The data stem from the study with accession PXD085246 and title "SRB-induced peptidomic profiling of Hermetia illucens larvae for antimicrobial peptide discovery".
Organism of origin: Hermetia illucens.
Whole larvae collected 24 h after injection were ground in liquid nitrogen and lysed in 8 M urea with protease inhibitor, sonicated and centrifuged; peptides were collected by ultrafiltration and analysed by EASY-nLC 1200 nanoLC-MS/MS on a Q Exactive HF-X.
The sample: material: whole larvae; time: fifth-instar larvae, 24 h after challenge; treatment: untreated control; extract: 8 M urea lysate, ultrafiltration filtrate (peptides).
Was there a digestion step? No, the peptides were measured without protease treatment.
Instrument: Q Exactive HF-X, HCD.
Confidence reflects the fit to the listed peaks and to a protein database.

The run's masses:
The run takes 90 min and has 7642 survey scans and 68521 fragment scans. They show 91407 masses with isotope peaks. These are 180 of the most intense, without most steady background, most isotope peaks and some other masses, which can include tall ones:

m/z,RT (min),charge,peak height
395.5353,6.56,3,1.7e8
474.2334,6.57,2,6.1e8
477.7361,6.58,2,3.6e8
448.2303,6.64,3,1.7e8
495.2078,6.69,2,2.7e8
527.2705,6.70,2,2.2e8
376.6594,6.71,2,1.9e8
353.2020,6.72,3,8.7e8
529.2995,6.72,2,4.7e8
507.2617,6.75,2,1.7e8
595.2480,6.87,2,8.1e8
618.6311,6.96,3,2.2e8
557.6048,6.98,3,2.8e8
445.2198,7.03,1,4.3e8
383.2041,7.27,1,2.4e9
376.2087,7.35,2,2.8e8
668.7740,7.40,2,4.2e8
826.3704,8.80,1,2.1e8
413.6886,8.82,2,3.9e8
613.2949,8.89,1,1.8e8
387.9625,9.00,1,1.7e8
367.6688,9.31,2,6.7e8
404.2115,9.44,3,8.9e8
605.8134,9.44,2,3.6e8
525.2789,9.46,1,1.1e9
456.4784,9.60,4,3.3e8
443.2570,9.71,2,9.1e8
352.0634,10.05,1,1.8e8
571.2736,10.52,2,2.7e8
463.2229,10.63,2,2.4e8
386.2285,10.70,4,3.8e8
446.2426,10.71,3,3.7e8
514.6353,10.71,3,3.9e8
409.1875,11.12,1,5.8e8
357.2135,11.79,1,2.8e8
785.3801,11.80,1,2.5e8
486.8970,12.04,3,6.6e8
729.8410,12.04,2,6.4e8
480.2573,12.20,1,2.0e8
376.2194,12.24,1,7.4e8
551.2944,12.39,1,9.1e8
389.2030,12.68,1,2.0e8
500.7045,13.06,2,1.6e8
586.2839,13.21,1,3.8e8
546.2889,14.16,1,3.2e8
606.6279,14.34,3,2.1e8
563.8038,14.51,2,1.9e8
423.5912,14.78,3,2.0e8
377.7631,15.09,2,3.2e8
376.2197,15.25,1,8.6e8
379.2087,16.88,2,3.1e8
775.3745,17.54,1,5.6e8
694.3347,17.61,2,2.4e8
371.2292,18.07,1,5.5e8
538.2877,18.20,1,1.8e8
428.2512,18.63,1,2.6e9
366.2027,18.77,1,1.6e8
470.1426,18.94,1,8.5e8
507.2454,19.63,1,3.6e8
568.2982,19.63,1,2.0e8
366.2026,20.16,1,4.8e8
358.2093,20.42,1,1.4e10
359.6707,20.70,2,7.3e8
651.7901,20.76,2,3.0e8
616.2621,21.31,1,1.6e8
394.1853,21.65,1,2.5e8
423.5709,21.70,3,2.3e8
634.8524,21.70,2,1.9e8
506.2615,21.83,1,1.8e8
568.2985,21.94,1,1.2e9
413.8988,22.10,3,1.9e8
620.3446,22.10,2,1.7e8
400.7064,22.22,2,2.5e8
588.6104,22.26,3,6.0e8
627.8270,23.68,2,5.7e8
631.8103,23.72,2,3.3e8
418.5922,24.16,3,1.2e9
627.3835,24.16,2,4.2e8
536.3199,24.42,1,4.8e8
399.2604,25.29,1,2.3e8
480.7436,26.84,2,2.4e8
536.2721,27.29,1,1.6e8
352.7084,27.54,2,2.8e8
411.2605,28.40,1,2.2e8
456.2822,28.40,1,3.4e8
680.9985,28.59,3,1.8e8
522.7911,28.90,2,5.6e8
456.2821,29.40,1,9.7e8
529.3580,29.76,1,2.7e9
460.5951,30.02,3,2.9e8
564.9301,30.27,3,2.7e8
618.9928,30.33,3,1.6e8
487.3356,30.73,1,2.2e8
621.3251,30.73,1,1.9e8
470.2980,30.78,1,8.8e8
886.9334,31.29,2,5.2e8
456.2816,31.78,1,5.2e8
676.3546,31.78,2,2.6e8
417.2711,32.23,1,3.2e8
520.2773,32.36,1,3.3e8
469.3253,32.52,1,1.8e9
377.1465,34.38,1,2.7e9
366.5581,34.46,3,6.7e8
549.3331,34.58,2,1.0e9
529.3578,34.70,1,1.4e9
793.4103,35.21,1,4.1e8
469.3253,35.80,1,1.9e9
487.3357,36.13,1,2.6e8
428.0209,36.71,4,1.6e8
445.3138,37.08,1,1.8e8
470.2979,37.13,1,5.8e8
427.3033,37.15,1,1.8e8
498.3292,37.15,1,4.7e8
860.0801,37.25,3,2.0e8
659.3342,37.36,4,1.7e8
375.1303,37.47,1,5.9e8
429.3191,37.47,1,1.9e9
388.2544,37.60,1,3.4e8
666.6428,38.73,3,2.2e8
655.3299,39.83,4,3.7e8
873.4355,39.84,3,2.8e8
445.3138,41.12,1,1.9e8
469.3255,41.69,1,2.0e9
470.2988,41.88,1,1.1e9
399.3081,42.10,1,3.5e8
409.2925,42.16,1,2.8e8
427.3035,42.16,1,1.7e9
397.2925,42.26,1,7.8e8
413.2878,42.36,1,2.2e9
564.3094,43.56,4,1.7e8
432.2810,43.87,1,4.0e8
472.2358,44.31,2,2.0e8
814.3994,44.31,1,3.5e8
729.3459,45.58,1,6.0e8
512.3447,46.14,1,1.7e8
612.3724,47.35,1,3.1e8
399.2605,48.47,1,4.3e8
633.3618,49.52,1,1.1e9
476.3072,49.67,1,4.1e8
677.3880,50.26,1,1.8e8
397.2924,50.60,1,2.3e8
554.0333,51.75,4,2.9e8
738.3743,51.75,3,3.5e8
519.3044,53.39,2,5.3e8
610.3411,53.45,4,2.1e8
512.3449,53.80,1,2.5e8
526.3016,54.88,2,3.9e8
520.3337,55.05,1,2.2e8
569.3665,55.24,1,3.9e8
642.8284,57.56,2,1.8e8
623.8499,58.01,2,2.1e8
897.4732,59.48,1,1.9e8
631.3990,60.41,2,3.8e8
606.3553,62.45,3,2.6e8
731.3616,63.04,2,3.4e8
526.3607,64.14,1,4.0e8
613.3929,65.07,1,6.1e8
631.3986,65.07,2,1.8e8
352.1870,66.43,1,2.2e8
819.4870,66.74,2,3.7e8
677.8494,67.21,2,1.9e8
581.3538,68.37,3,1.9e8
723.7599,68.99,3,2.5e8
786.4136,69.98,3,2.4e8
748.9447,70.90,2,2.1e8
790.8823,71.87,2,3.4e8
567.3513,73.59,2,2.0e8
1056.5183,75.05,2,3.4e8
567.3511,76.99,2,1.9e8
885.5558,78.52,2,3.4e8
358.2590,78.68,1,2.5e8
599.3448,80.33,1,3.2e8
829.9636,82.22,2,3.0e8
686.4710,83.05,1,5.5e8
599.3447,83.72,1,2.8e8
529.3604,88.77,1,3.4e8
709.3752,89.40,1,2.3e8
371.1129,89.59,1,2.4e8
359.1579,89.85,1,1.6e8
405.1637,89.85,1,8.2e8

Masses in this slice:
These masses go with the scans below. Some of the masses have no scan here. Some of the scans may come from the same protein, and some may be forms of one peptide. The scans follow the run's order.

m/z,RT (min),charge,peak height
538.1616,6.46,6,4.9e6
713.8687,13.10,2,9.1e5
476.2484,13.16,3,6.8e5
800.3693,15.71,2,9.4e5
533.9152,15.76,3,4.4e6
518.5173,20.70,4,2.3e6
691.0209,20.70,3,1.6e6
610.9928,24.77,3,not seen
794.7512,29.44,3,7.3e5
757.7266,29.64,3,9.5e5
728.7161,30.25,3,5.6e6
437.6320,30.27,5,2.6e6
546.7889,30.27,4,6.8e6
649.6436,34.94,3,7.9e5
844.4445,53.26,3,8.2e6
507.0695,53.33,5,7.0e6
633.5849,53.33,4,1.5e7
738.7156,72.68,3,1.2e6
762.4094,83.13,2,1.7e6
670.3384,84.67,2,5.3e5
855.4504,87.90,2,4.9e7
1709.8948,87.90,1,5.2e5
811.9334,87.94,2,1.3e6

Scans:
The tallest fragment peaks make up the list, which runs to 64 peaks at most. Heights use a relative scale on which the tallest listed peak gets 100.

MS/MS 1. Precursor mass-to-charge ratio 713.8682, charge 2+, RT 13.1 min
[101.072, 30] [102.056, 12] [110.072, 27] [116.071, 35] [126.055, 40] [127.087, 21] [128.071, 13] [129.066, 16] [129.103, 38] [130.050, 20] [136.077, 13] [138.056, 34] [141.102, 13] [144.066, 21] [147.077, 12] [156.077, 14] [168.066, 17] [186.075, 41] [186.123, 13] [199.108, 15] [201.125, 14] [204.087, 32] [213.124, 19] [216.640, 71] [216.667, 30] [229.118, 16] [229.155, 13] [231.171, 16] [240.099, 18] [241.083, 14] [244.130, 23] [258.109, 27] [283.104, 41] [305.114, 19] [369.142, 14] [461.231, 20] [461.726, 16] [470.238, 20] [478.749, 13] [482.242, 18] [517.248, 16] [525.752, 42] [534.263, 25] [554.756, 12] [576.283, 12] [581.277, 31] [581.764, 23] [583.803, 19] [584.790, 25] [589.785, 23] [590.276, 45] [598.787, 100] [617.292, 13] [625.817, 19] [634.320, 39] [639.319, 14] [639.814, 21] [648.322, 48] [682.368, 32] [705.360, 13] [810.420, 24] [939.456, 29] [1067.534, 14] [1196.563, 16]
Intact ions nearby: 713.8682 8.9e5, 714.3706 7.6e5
Putative peptide: APRNKDQEQEVL - 0.99
From: Calponin-homology (CH) domain-containing protein (HERILL_LOCUS1193, A0A7R8UBX7)
Annotation: imm Q (101.072); imm E (102.056); a2 (141.102); y2 (231.171); b8-H2O(2+) (461.231); b8-NH3(2+) (461.726); b8(2+) (470.238); b9-NH3(2+) (525.752); b9(2+) (534.263); b10-H2O(2+) (589.785); b10-NH3(2+) (590.276); b10(2+) (598.787); b11-H2O(2+) (639.319); b11-NH3(2+) (639.814); b11(2+) (648.322); b6 (682.368); prec-NH3(2+) (705.360); b7 (810.420); b8 (939.456); b9 (1067.534); b10 (1196.563)

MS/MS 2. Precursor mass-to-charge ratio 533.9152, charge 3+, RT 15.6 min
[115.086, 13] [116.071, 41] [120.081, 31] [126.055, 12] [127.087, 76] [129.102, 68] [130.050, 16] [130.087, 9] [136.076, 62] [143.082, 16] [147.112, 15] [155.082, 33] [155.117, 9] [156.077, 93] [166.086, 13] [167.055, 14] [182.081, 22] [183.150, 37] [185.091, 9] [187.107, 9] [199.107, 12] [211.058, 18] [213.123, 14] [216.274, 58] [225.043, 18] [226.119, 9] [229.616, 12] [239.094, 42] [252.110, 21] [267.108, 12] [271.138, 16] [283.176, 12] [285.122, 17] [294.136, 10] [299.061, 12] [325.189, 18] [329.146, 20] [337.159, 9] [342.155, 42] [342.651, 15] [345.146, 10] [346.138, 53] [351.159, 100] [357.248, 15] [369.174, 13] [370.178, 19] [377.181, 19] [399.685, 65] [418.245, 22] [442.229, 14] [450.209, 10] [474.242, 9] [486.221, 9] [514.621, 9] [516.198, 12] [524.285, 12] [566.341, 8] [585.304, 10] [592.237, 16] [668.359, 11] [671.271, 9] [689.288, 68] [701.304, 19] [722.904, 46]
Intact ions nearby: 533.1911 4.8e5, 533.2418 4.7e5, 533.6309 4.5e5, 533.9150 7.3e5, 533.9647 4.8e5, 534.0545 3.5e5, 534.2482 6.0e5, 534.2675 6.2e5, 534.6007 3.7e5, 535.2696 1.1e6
Putative peptide: HNPHTNPLPSGYEH - 0.99
From: Cytochrome c oxidase subunit (HERILL_LOCUS13394, A0A7R8V3E7)
Annotation: imm Y (136.076); y1 (156.077); b2 (252.110); y2-H2O (267.108); y2 (285.122); b5(2+) (294.136); internal-NPL (325.189); b6-H2O(2+) (342.155); b6-NH3(2+) (342.651); y6(2+) (345.146); b6(2+) (351.159); b7(2+) (399.685); y8(2+) (450.209); b4 (486.221); y5 (592.237); y6-H2O (671.271); y6 (689.288); b6 (701.304)

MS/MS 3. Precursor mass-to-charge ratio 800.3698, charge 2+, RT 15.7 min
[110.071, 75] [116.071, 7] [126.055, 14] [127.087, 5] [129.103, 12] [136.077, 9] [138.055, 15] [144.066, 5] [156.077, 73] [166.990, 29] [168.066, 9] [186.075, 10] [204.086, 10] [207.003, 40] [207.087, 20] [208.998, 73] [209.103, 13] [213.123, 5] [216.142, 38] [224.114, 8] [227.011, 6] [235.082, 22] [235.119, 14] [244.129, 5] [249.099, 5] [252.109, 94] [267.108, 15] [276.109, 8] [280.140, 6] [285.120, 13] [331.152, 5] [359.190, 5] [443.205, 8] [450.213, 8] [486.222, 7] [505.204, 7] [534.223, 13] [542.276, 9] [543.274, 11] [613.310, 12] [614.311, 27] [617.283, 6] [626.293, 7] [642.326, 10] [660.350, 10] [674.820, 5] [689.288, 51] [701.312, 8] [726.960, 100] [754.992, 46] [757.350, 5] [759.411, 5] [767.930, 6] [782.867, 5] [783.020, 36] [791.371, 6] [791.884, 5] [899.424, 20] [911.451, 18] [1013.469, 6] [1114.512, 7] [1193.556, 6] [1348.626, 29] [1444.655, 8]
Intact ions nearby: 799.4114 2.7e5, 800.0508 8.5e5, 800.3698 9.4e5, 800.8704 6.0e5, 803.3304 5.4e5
The same neutral mass as scan 2, at another charge and at about the same time. Shared peaks include scan 2's b2, b4, b6, y1, y2, y6 and y8(2+).
Putative peptide: HNPHTNPLPSGYEH - 0.99
From: Cytochrome c oxidase subunit (HERILL_LOCUS13394, A0A7R8V3E7)
Annotation: imm H (110.071); imm Y (136.077); y1 (156.077); a2 (224.114); b2-NH3 (235.082); internal-PH (235.119); b2 (252.109); y2-H2O (267.108); y2 (285.120); b3-H2O (331.152); y8(2+) (450.213); b4 (486.222); y4 (505.204); internal-PSGYE (534.223); y11-H2O(2+) (617.283); y11(2+) (626.293); internal-PHTNPL (660.350); y12(2+) (674.820); y6 (689.288); b6 (701.312); prec-H2O(2+) (791.371); y8 (899.424); b8 (911.451); y9 (1013.469); y10 (1114.512); y12 (1348.626); b13 (1444.655)

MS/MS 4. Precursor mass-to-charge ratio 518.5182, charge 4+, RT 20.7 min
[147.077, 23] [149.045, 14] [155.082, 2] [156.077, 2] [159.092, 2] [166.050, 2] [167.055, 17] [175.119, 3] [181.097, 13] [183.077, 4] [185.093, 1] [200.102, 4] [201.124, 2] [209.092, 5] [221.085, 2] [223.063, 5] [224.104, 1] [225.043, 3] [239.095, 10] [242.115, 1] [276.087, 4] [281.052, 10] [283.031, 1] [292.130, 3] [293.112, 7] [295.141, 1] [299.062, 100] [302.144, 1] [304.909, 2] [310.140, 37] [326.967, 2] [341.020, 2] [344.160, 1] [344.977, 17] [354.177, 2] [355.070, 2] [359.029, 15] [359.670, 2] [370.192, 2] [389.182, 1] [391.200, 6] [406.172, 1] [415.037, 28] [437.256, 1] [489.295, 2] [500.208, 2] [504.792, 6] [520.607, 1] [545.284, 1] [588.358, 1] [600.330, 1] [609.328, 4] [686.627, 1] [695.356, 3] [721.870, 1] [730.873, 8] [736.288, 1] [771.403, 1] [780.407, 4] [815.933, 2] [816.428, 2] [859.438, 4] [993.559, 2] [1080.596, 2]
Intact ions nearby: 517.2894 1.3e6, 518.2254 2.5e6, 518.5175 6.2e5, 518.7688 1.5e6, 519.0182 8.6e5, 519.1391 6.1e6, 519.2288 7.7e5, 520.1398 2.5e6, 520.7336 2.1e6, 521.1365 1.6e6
Putative peptide: AQGPSAVAGDHSGGYKVWKR - 0.90
From: Cytochrome c oxidase subunit (HERILL_LOCUS13394, A0A7R8V3E7)
Annotation: imm W (159.092); y1 (175.119); b2-NH3 (183.077); b2 (200.102); b4 (354.177); y3 (489.295); y14(3+) (520.607); y4 (588.358); y10-H2O(2+) (600.330); y10(2+) (609.328); y12(2+) (695.356); y13-H2O(2+) (721.870); y13(2+) (730.873); y14-H2O(2+) (771.403); y14(2+) (780.407); y15(2+) (815.933); y15(2+) iso1 (816.428); y16(2+) (859.438); y8 (993.559); y9 (1080.596)

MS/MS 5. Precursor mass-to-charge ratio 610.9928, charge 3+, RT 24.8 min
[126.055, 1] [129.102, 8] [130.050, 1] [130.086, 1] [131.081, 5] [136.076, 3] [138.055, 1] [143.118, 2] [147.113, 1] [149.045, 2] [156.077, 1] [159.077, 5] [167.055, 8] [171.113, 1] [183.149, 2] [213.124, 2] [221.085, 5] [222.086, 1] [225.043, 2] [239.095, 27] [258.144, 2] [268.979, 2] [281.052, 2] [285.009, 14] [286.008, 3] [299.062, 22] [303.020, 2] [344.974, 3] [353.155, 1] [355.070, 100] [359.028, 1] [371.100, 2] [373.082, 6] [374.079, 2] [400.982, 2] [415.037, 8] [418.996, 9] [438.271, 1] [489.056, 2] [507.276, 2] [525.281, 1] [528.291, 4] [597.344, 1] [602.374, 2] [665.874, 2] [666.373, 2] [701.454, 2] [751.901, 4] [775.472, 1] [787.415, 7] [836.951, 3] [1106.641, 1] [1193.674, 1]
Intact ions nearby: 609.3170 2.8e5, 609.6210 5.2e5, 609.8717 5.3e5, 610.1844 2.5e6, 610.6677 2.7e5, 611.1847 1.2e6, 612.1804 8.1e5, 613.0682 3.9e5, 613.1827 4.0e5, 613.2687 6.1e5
Putative peptide: SAVAGDHSGGYKVWKRL - 0.90
From: Cytochrome c oxidase subunit (HERILL_LOCUS13394, A0A7R8V3E7)
Annotation: a2 (131.081); imm Y (136.076); b2 (159.077); b3 (258.144); y14(3+) (525.281); y10(2+) (597.344); y4 (602.374); y11(2+) (665.874); y11(2+) iso1 (666.373); y5 (701.454); y13(2+) (751.901); y14(2+) (787.415); y15(2+) (836.951); y9 (1106.641); y10 (1193.674)

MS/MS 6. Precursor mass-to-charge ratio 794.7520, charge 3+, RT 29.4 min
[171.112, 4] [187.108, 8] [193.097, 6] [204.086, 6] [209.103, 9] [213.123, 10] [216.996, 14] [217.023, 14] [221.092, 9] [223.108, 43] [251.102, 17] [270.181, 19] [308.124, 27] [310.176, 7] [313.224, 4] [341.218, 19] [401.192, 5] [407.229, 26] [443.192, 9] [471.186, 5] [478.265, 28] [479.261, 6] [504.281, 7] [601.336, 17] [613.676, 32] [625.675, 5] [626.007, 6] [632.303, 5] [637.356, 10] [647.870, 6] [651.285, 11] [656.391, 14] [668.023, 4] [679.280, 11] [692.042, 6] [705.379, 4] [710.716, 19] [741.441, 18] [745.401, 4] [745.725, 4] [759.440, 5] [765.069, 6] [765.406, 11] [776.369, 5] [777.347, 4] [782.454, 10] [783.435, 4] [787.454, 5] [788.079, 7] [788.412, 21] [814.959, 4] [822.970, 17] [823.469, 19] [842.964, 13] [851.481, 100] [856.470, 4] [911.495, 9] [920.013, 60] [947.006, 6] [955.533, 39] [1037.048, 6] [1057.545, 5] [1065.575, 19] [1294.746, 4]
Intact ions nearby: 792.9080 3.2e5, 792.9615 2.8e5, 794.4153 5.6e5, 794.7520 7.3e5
Putative peptide: unidentified

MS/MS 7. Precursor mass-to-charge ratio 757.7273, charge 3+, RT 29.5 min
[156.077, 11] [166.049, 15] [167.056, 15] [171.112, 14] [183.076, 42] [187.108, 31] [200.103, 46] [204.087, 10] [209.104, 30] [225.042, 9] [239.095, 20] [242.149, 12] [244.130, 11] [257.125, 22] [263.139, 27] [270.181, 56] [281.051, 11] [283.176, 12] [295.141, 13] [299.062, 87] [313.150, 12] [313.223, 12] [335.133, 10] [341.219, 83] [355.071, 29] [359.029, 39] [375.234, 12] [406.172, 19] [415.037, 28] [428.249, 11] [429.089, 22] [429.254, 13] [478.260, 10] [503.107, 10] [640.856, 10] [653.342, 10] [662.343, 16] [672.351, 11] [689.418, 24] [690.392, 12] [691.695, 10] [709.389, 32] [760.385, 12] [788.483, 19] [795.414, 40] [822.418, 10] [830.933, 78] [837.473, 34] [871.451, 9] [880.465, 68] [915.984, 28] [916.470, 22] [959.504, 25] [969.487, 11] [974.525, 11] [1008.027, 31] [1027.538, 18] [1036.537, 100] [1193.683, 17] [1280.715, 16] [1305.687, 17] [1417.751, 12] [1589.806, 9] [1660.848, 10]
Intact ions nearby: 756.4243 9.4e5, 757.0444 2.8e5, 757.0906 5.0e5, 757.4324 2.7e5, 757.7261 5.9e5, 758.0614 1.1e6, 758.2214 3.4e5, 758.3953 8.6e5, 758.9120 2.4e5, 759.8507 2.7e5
Compared with scan 4, this peptide measures about 200.12 Da heavier. The peaks in common include scan 4's b2. Moved by the same mass: that scan's y1 to 375.234 (y3 here), y3 to 689.418 (y5 here), y4 to 788.483 (y6 here), y8 to 1193.683 (y10 here), y9 to 1280.715 (y11 here).
Putative peptide: AQGPSAVAGDHSGGYKVWKRLS - 0.99
From: Cytochrome c oxidase subunit (HERILL_LOCUS13394, A0A7R8V3E7)
Annotation: internal-AV (171.112); b2-NH3 (183.076); b2 (200.103); internal-AVA (242.149); b3 (257.125); internal-GPSA (313.150); y3 (375.234); y11(2+) (640.856); y19(3+) (672.351); y5 (689.418); y12(2+) (709.389); y6 (788.483); y14(2+) (795.414); y15-NH3(2+) (822.418); y15(2+) (830.933); y16-H2O(2+) (871.451); y16(2+) (880.465); y17(2+) (915.984); y18(2+) (959.504); y19(2+) (1008.027); y20-H2O(2+) (1027.538); y20(2+) (1036.537); y10 (1193.683); y11 (1280.715); y12 (1417.751); y14 (1589.806); y15 (1660.848)

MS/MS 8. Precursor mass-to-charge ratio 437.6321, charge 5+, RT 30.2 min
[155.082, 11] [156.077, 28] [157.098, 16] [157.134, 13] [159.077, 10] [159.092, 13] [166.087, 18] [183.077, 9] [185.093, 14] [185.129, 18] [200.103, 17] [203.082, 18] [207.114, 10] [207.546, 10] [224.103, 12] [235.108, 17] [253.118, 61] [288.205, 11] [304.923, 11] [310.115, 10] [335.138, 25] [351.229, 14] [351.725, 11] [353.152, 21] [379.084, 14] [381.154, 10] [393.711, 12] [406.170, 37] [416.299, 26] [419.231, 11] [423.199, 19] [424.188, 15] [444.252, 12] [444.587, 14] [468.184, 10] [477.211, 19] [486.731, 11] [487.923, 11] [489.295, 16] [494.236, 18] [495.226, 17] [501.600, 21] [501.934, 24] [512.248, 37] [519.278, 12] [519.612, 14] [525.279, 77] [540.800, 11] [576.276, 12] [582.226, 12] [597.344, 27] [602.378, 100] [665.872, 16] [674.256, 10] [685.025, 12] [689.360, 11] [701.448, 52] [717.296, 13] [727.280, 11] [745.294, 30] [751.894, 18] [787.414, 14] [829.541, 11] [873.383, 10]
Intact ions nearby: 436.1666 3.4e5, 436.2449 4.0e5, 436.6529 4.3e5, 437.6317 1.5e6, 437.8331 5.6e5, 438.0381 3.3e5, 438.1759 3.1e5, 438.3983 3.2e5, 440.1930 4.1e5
Relative to scan 7, this peptide measures about 87.04 Da lighter. The peaks in common include scan 7's b2. Moved by the same mass, divided by the ion's charge: scan 7's y3 to 288.205 (y2 here), y5 to 602.378 (y4 here), y6 to 701.448 (y5 here), y11(2+) to 597.344 (y10(2+) here), y12(2+) to 665.872 (y11(2+) here).
Putative peptide: AQGPSAVAGDHSGGYKVWKRL - 0.99
From: Cytochrome c oxidase subunit (HERILL_LOCUS13394, A0A7R8V3E7)
Annotation: internal-GP (155.082); internal-PS-CO (157.098); internal-SA (159.077); imm W (159.092); b2-NH3 (183.077); internal-PS (185.093); b2 (200.103); y2 (288.205); internal-GDH (310.115); y5(2+) (351.229); internal-AGDH (381.154); y3 (416.299); b5-H2O (423.199); b5-NH3 (424.188); y11(3+) (444.252); y11(3+) iso1 (444.587); b6-H2O (494.236); b6-NH3 (495.226); y13(3+) (501.600); y13(3+) iso1 (501.934); b6 (512.248); y14(3+) (525.279); y10(2+) (597.344); y4 (602.378); y11(2+) (665.872); b20(3+) (685.025); y5 (701.448); y13(2+) (751.894); y14(2+) (787.414); y6 (829.541)

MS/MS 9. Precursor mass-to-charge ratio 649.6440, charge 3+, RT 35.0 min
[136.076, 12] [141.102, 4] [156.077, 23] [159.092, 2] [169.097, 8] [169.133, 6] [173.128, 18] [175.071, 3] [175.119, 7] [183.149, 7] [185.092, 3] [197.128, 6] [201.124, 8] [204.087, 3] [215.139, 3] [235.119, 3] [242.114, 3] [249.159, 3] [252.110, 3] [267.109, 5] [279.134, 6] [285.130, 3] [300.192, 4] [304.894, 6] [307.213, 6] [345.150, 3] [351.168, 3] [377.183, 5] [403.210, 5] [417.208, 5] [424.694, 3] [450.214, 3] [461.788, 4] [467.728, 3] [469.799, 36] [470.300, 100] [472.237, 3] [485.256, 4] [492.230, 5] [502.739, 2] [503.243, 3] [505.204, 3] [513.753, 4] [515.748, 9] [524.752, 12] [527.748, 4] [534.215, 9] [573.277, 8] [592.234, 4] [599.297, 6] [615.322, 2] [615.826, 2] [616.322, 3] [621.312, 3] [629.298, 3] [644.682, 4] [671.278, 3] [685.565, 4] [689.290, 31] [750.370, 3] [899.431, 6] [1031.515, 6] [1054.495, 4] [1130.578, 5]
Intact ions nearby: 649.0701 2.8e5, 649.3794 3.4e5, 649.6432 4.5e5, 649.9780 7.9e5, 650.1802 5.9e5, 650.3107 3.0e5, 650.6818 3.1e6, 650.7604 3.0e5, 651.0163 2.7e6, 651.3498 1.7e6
Relative to scan 3, the neutral mass is about 347.19 Da heavier. The peaks in common include scan 3's y1, y4, y6, y8 and y8(2+). Shifted by that mass: scan 3's b2 to 599.297 (b5 here).
Putative peptide: SLFHNPHTNPLPSGYEH - 0.99
From: Cytochrome c oxidase subunit (HERILL_LOCUS13394, A0A7R8V3E7)
Annotation: imm Y (136.076); y1 (156.077); a2 (173.128); b2 (201.124); internal-PSG (242.114); y2-H2O (267.109); y6(2+) (345.150); b7(2+) (417.208); y8(2+) (450.214); b8(2+) (467.728); b4 (485.256); y4 (505.204); b9-H2O(2+) (515.748); b9(2+) (524.752); b10(2+) (573.277); y5 (592.234); b5 (599.297); b11-NH3(2+) (621.312); y6-H2O (671.278); y6 (689.290); b14(2+) (750.370); y8 (899.431)

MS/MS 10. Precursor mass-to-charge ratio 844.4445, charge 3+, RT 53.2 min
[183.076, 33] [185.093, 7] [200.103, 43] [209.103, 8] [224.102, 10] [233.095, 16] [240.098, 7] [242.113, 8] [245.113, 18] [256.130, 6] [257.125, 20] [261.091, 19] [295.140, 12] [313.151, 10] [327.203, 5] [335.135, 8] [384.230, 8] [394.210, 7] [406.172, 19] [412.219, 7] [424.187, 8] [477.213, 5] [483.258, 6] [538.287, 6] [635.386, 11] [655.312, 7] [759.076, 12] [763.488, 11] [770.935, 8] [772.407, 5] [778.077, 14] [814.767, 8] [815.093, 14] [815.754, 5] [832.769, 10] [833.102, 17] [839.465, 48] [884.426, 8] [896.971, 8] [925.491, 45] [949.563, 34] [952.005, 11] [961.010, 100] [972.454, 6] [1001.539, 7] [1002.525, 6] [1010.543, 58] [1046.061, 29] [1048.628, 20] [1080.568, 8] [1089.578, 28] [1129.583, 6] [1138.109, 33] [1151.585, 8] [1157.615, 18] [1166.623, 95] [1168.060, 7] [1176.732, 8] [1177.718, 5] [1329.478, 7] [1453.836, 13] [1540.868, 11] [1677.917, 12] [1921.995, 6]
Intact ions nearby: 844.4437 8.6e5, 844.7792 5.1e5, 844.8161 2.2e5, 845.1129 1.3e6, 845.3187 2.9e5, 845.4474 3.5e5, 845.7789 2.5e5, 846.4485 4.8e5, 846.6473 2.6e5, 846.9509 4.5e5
Relative to scan 7, this peptide measures about 260.15 Da heavier. Recurring here: that scan's b2 and b3. Shifted by that mass: scan 7's y3 to 635.386 (y5 here), y5 to 949.563 (y7 here), y6 to 1048.628 (y8 here), y10 to 1453.836 (y12 here), y11 to 1540.868 (y13 here).
Putative peptide: AQGPSAVAGDHSGGYKVWKRLSFL - 0.99
From: Cytochrome c oxidase subunit (HERILL_LOCUS13394, A0A7R8V3E7)
Annotation: b2-NH3 (183.076); internal-PS (185.093); b2 (200.103); internal-GPS-H2O (224.102); b3-NH3 (240.098); internal-GPS (242.113); internal-PSA (256.130); b3 (257.125); internal-GPSA (313.151); b5-NH3 (424.187); internal-PSAVAG (483.258); y5 (635.386); y21(3+) (759.076); y6 (763.488); y13(2+) (770.935); y22(3+) (778.077); y14(2+) (839.465); y15(2+) (896.971); y16(2+) (925.491); y7 (949.563); y17-H2O(2+) (952.005); y17(2+) (961.010); y18-H2O(2+) (1001.539); y18(2+) (1010.543); y19(2+) (1046.061); y8 (1048.628); y20-H2O(2+) (1080.568); y20(2+) (1089.578); y21-NH3(2+) (1129.583); y21(2+) (1138.109); y22-H2O(2+) (1157.615); y22(2+) (1166.623); y9 (1176.732); y12 (1453.836); y13 (1540.868); y14 (1677.917)

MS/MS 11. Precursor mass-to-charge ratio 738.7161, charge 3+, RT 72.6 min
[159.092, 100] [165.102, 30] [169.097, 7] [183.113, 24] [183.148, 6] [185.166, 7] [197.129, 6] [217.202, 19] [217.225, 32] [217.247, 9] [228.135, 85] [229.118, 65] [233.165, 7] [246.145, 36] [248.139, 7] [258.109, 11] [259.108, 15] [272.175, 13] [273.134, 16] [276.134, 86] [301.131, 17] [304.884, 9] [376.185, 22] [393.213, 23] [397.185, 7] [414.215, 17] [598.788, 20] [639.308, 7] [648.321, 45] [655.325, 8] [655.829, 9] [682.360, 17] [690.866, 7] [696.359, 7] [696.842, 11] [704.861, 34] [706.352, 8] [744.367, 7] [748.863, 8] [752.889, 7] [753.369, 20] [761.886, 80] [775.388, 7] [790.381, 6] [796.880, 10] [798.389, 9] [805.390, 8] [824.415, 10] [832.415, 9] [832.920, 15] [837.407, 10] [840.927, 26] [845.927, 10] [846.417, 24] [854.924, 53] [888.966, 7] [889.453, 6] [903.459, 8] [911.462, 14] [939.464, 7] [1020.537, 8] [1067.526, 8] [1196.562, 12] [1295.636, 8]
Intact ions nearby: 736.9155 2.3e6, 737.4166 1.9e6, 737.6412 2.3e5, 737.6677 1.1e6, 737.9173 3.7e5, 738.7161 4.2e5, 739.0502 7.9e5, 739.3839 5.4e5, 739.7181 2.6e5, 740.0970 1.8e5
Compared with scan 1, this peptide measures about 787.40 Da heavier. Recurring here: scan 1's b6, b8, b9, b10, b10(2+) and b11(2+).
Putative peptide: APRNKDQEQEVLNWIFQV - 0.99
From: Calponin-homology (CH) domain-containing protein (HERILL_LOCUS1193, A0A7R8UBX7)
Annotation: imm W (159.092); b2 (169.097); y2-H2O (228.135); y2-NH3 (229.118); y2 (246.145); internal-FQ-CO (248.139); internal-QE (258.109); internal-NW-CO (273.134); internal-FQ (276.134); internal-NW (301.131); y3-NH3 (376.185); y3 (393.213); internal-LNW (414.215); b10(2+) (598.788); b11-H2O(2+) (639.308); b11(2+) (648.321); b6 (682.360); b12-NH3(2+) (696.359); b12(2+) (704.861); b13-H2O(2+) (752.889); b13-NH3(2+) (753.369); b13(2+) (761.886); b14-H2O(2+) (845.927); b14-NH3(2+) (846.417); b14(2+) (854.924); b15(2+) (911.462); b8 (939.464); b9 (1067.526); b10 (1196.562); b11 (1295.636)

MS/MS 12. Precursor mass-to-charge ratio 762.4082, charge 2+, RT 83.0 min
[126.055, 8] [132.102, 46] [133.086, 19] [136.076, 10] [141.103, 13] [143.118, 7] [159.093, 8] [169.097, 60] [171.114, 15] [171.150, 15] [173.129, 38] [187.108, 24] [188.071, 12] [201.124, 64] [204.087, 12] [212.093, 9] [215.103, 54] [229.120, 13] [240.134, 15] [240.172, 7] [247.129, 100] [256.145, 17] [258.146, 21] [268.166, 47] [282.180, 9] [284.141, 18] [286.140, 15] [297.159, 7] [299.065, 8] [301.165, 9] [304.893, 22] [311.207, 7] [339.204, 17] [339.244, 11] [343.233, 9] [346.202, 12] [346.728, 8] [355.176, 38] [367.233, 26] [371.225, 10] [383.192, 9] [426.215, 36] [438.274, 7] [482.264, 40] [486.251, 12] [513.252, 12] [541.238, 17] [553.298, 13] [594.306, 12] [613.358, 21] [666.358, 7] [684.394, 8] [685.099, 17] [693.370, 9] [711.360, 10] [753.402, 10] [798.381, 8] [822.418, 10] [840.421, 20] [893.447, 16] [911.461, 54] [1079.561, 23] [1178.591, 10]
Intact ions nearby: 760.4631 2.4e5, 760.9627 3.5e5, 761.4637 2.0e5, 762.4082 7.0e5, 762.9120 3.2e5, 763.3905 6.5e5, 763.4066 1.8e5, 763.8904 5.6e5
Putative peptide: SLGLDPWAAPAVVDL - 0.99
From: Uncharacterized protein (HERILL_LOCUS3995, A0A7R8UHV9)
Annotation: y1 (132.102); internal-AP-CO (141.103); internal-LG-CO (143.118); imm W (159.093); internal-AP (169.097); internal-LG (171.114); a2 (173.129); internal-VD-CO (187.108); b2 (201.124); internal-VD (215.103); y2-H2O (229.120); b3-H2O (240.134); y2 (247.129); internal-PW-CO (256.145); b3 (258.146); internal-PAV (268.166); internal-PW (284.141); internal-GLD (286.140); internal-APAV (339.204); a4 (343.233); y3 (346.202); internal-PWA (355.176); internal-PAVV (367.233); b4 (371.225); internal-GLDP (383.192); internal-PWAA (426.215); internal-PAVVD (482.264); b5 (486.251); internal-PWAAPA (594.306); y6 (613.358); y7 (684.394); prec-H2O(2+) (753.402); b8-H2O (822.418); b8 (840.421); b9-H2O (893.447); b9 (911.461); b11 (1079.561)

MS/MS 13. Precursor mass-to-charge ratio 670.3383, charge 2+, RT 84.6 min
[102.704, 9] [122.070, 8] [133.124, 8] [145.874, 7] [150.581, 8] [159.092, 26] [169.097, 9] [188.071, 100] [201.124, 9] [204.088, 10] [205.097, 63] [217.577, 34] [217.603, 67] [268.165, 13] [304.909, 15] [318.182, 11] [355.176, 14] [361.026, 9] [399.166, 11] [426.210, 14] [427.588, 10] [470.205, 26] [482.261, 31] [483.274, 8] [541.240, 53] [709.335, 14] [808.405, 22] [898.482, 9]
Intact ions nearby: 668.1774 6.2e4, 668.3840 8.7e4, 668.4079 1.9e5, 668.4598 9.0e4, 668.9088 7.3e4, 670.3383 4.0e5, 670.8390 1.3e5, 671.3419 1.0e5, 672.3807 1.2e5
Putative peptide: DPWAAPAVVDLW - 0.99
From: Uncharacterized protein (HERILL_LOCUS3995, A0A7R8UHV9)
Annotation: imm W (159.092); y1 (205.097); internal-PAV (268.165); y2 (318.182); internal-PWA (355.176); b3 (399.166); b4 (470.205); internal-PAVVD (482.261); b5 (541.240); b7 (709.335); b8 (808.405)

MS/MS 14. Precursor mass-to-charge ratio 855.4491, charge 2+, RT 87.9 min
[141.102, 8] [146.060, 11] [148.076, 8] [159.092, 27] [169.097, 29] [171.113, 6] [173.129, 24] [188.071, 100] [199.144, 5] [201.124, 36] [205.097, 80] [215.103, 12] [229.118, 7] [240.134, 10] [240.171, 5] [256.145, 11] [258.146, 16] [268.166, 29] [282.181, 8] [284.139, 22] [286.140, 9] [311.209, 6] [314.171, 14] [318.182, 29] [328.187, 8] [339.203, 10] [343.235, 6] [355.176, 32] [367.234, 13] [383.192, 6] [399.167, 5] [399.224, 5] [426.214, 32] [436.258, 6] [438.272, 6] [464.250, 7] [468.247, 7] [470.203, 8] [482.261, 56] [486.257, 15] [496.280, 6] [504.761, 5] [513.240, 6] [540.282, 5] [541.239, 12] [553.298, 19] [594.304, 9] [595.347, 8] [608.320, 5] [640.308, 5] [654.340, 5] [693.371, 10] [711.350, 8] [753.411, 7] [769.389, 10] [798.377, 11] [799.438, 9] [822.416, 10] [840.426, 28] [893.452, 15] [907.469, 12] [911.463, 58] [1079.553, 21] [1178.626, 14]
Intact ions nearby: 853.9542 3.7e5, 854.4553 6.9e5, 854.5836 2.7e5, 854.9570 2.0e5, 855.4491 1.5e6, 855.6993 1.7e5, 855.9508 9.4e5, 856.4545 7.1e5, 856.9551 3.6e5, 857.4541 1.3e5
Compared with scan 12, this peptide measures about 186.08 Da heavier. Shared peaks include that scan's b2, b3, b5, b8, b9 and b11. Shifted by that mass: scan 12's y1 to 318.182 (y2 here), y6 to 799.438 (y7 here).
Putative peptide: SLGLDPWAAPAVVDLW - 0.99
From: Uncharacterized protein (HERILL_LOCUS3995, A0A7R8UHV9)
Annotation: imm W (159.092); a2 (173.129); b2 (201.124); y1 (205.097); b3-H2O (240.134); b3 (258.146); internal-PAV (268.166); internal-GLD (286.140); internal-VVD (314.171); y2 (318.182); internal-VDL (328.187); internal-APAV (339.203); internal-PWA (355.176); internal-PAVV (367.234); internal-GLDP (383.192); internal-DPW (399.167); internal-LGLD (399.224); internal-PWAA (426.214); b5-H2O (468.247); internal-DPWA (470.203); internal-PAVVD (482.261); b5 (486.257); internal-PWAAPA (594.304); internal-PAVVDL (595.347); b7 (769.389); y7 (799.438); b8-H2O (822.416); b8 (840.426); b9-H2O (893.452); b9 (911.463); b11 (1079.553); b12 (1178.626)

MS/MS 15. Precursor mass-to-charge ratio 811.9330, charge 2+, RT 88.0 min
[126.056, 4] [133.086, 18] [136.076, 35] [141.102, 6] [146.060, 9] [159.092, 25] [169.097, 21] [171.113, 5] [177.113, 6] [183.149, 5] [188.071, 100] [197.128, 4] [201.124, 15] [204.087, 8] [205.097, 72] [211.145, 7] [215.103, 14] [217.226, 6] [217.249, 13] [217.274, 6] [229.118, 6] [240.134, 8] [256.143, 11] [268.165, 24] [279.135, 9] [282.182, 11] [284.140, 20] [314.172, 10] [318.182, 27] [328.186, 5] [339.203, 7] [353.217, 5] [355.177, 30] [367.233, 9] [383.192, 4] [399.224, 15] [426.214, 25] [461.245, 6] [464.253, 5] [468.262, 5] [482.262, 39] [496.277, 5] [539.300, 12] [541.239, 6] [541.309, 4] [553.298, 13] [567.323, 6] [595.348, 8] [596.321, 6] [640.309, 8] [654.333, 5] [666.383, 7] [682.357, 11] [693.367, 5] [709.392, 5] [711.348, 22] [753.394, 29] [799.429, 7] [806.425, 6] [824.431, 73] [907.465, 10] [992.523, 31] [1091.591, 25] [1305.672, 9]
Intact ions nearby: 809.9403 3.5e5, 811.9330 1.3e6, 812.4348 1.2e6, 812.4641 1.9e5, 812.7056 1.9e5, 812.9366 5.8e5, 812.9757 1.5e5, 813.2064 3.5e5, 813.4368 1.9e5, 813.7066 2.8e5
Compared with scan 14, the neutral mass is about 87.03 Da lighter. Recurring here: scan 14's y1, y2 and y7. Shifted by that mass: that scan's b3 to 171.113 (b2 here), b5 to 399.224 (b4 here), b7 to 682.357 (b6 here), b8 to 753.394 (b7 here), b9 to 824.431 (b8 here).
Putative peptide: LGLDPWAAPAVVDLW - 0.99
From: Uncharacterized protein (HERILL_LOCUS3995, A0A7R8UHV9)
Annotation: imm W (159.092); b2 (171.113); y1 (205.097); internal-AAP (240.134); internal-PAV (268.165); internal-VVD (314.172); y2 (318.182); internal-VDL (328.186); internal-APAV (339.203); internal-PWA (355.177); internal-PAVV (367.233); internal-GLDP (383.192); b4 (399.224); internal-PWAA (426.214); internal-PAVVD (482.262); b5 (496.277); internal-PAVVDL (595.348); b6 (682.357); b7 (753.394); y7 (799.429); b8-H2O (806.425); b8 (824.431); b10 (992.523); b11 (1091.591)

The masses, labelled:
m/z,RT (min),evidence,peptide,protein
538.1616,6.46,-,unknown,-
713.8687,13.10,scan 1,APRNKDQEQEVL,Calponin-homology (CH) domain-containing protein (A0A7R8UBX7)
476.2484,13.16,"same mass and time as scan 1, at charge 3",APRNKDQEQEVL,Calponin-homology (CH) domain-containing protein (A0A7R8UBX7)
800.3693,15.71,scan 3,HNPHTNPLPSGYEH,Cytochrome c oxidase subunit (A0A7R8V3E7)
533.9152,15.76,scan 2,HNPHTNPLPSGYEH,Cytochrome c oxidase subunit (A0A7R8V3E7)
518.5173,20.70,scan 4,AQGPSAVAGDHSGGYKVWKR,Cytochrome c oxidase subunit (A0A7R8V3E7)
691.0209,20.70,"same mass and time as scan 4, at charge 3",AQGPSAVAGDHSGGYKVWKR,Cytochrome c oxidase subunit (A0A7R8V3E7)
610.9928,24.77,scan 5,SAVAGDHSGGYKVWKRL,Cytochrome c oxidase subunit (A0A7R8V3E7)
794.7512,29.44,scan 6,unknown,-
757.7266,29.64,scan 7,AQGPSAVAGDHSGGYKVWKRLS,Cytochrome c oxidase subunit (A0A7R8V3E7)
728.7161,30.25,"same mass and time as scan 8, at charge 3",AQGPSAVAGDHSGGYKVWKRL,Cytochrome c oxidase subunit (A0A7R8V3E7)
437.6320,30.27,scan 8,AQGPSAVAGDHSGGYKVWKRL,Cytochrome c oxidase subunit (A0A7R8V3E7)
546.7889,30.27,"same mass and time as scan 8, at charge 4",AQGPSAVAGDHSGGYKVWKRL,Cytochrome c oxidase subunit (A0A7R8V3E7)
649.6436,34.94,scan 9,SLFHNPHTNPLPSGYEH,Cytochrome c oxidase subunit (A0A7R8V3E7)
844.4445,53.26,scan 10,AQGPSAVAGDHSGGYKVWKRLSFL,Cytochrome c oxidase subunit (A0A7R8V3E7)
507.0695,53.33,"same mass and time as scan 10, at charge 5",AQGPSAVAGDHSGGYKVWKRLSFL,Cytochrome c oxidase subunit (A0A7R8V3E7)
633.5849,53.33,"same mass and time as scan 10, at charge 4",AQGPSAVAGDHSGGYKVWKRLSFL,Cytochrome c oxidase subunit (A0A7R8V3E7)
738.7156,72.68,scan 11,APRNKDQEQEVLNWIFQV,Calponin-homology (CH) domain-containing protein (A0A7R8UBX7)
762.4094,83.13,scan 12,SLGLDPWAAPAVVDL,Uncharacterized protein (A0A7R8UHV9)
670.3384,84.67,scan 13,DPWAAPAVVDLW,Uncharacterized protein (A0A7R8UHV9)
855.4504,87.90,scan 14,SLGLDPWAAPAVVDLW,Uncharacterized protein (A0A7R8UHV9)
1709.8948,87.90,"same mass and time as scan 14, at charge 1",SLGLDPWAAPAVVDLW,Uncharacterized protein (A0A7R8UHV9)
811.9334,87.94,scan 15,LGLDPWAAPAVVDLW,Uncharacterized protein (A0A7R8UHV9)

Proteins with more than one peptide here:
- Scans 1 and 11: 2 peptides of Calponin-homology (CH) domain-containing protein (HERILL_LOCUS1193, A0A7R8UBX7). These scans cover residues 2-19 of its 169 residues.
- Scans 2, 3, 4, 5, 7, 8, 9 and 10: 7 peptides of Cytochrome c oxidase subunit (HERILL_LOCUS13394, A0A7R8V3E7). These scans cover residues 21-44 and 93-109 of its 109 residues.
- Scans 12, 13, 14 and 15: 4 peptides of Uncharacterized protein (HERILL_LOCUS3995, A0A7R8UHV9). These scans cover residues 72-87 of its 93 residues.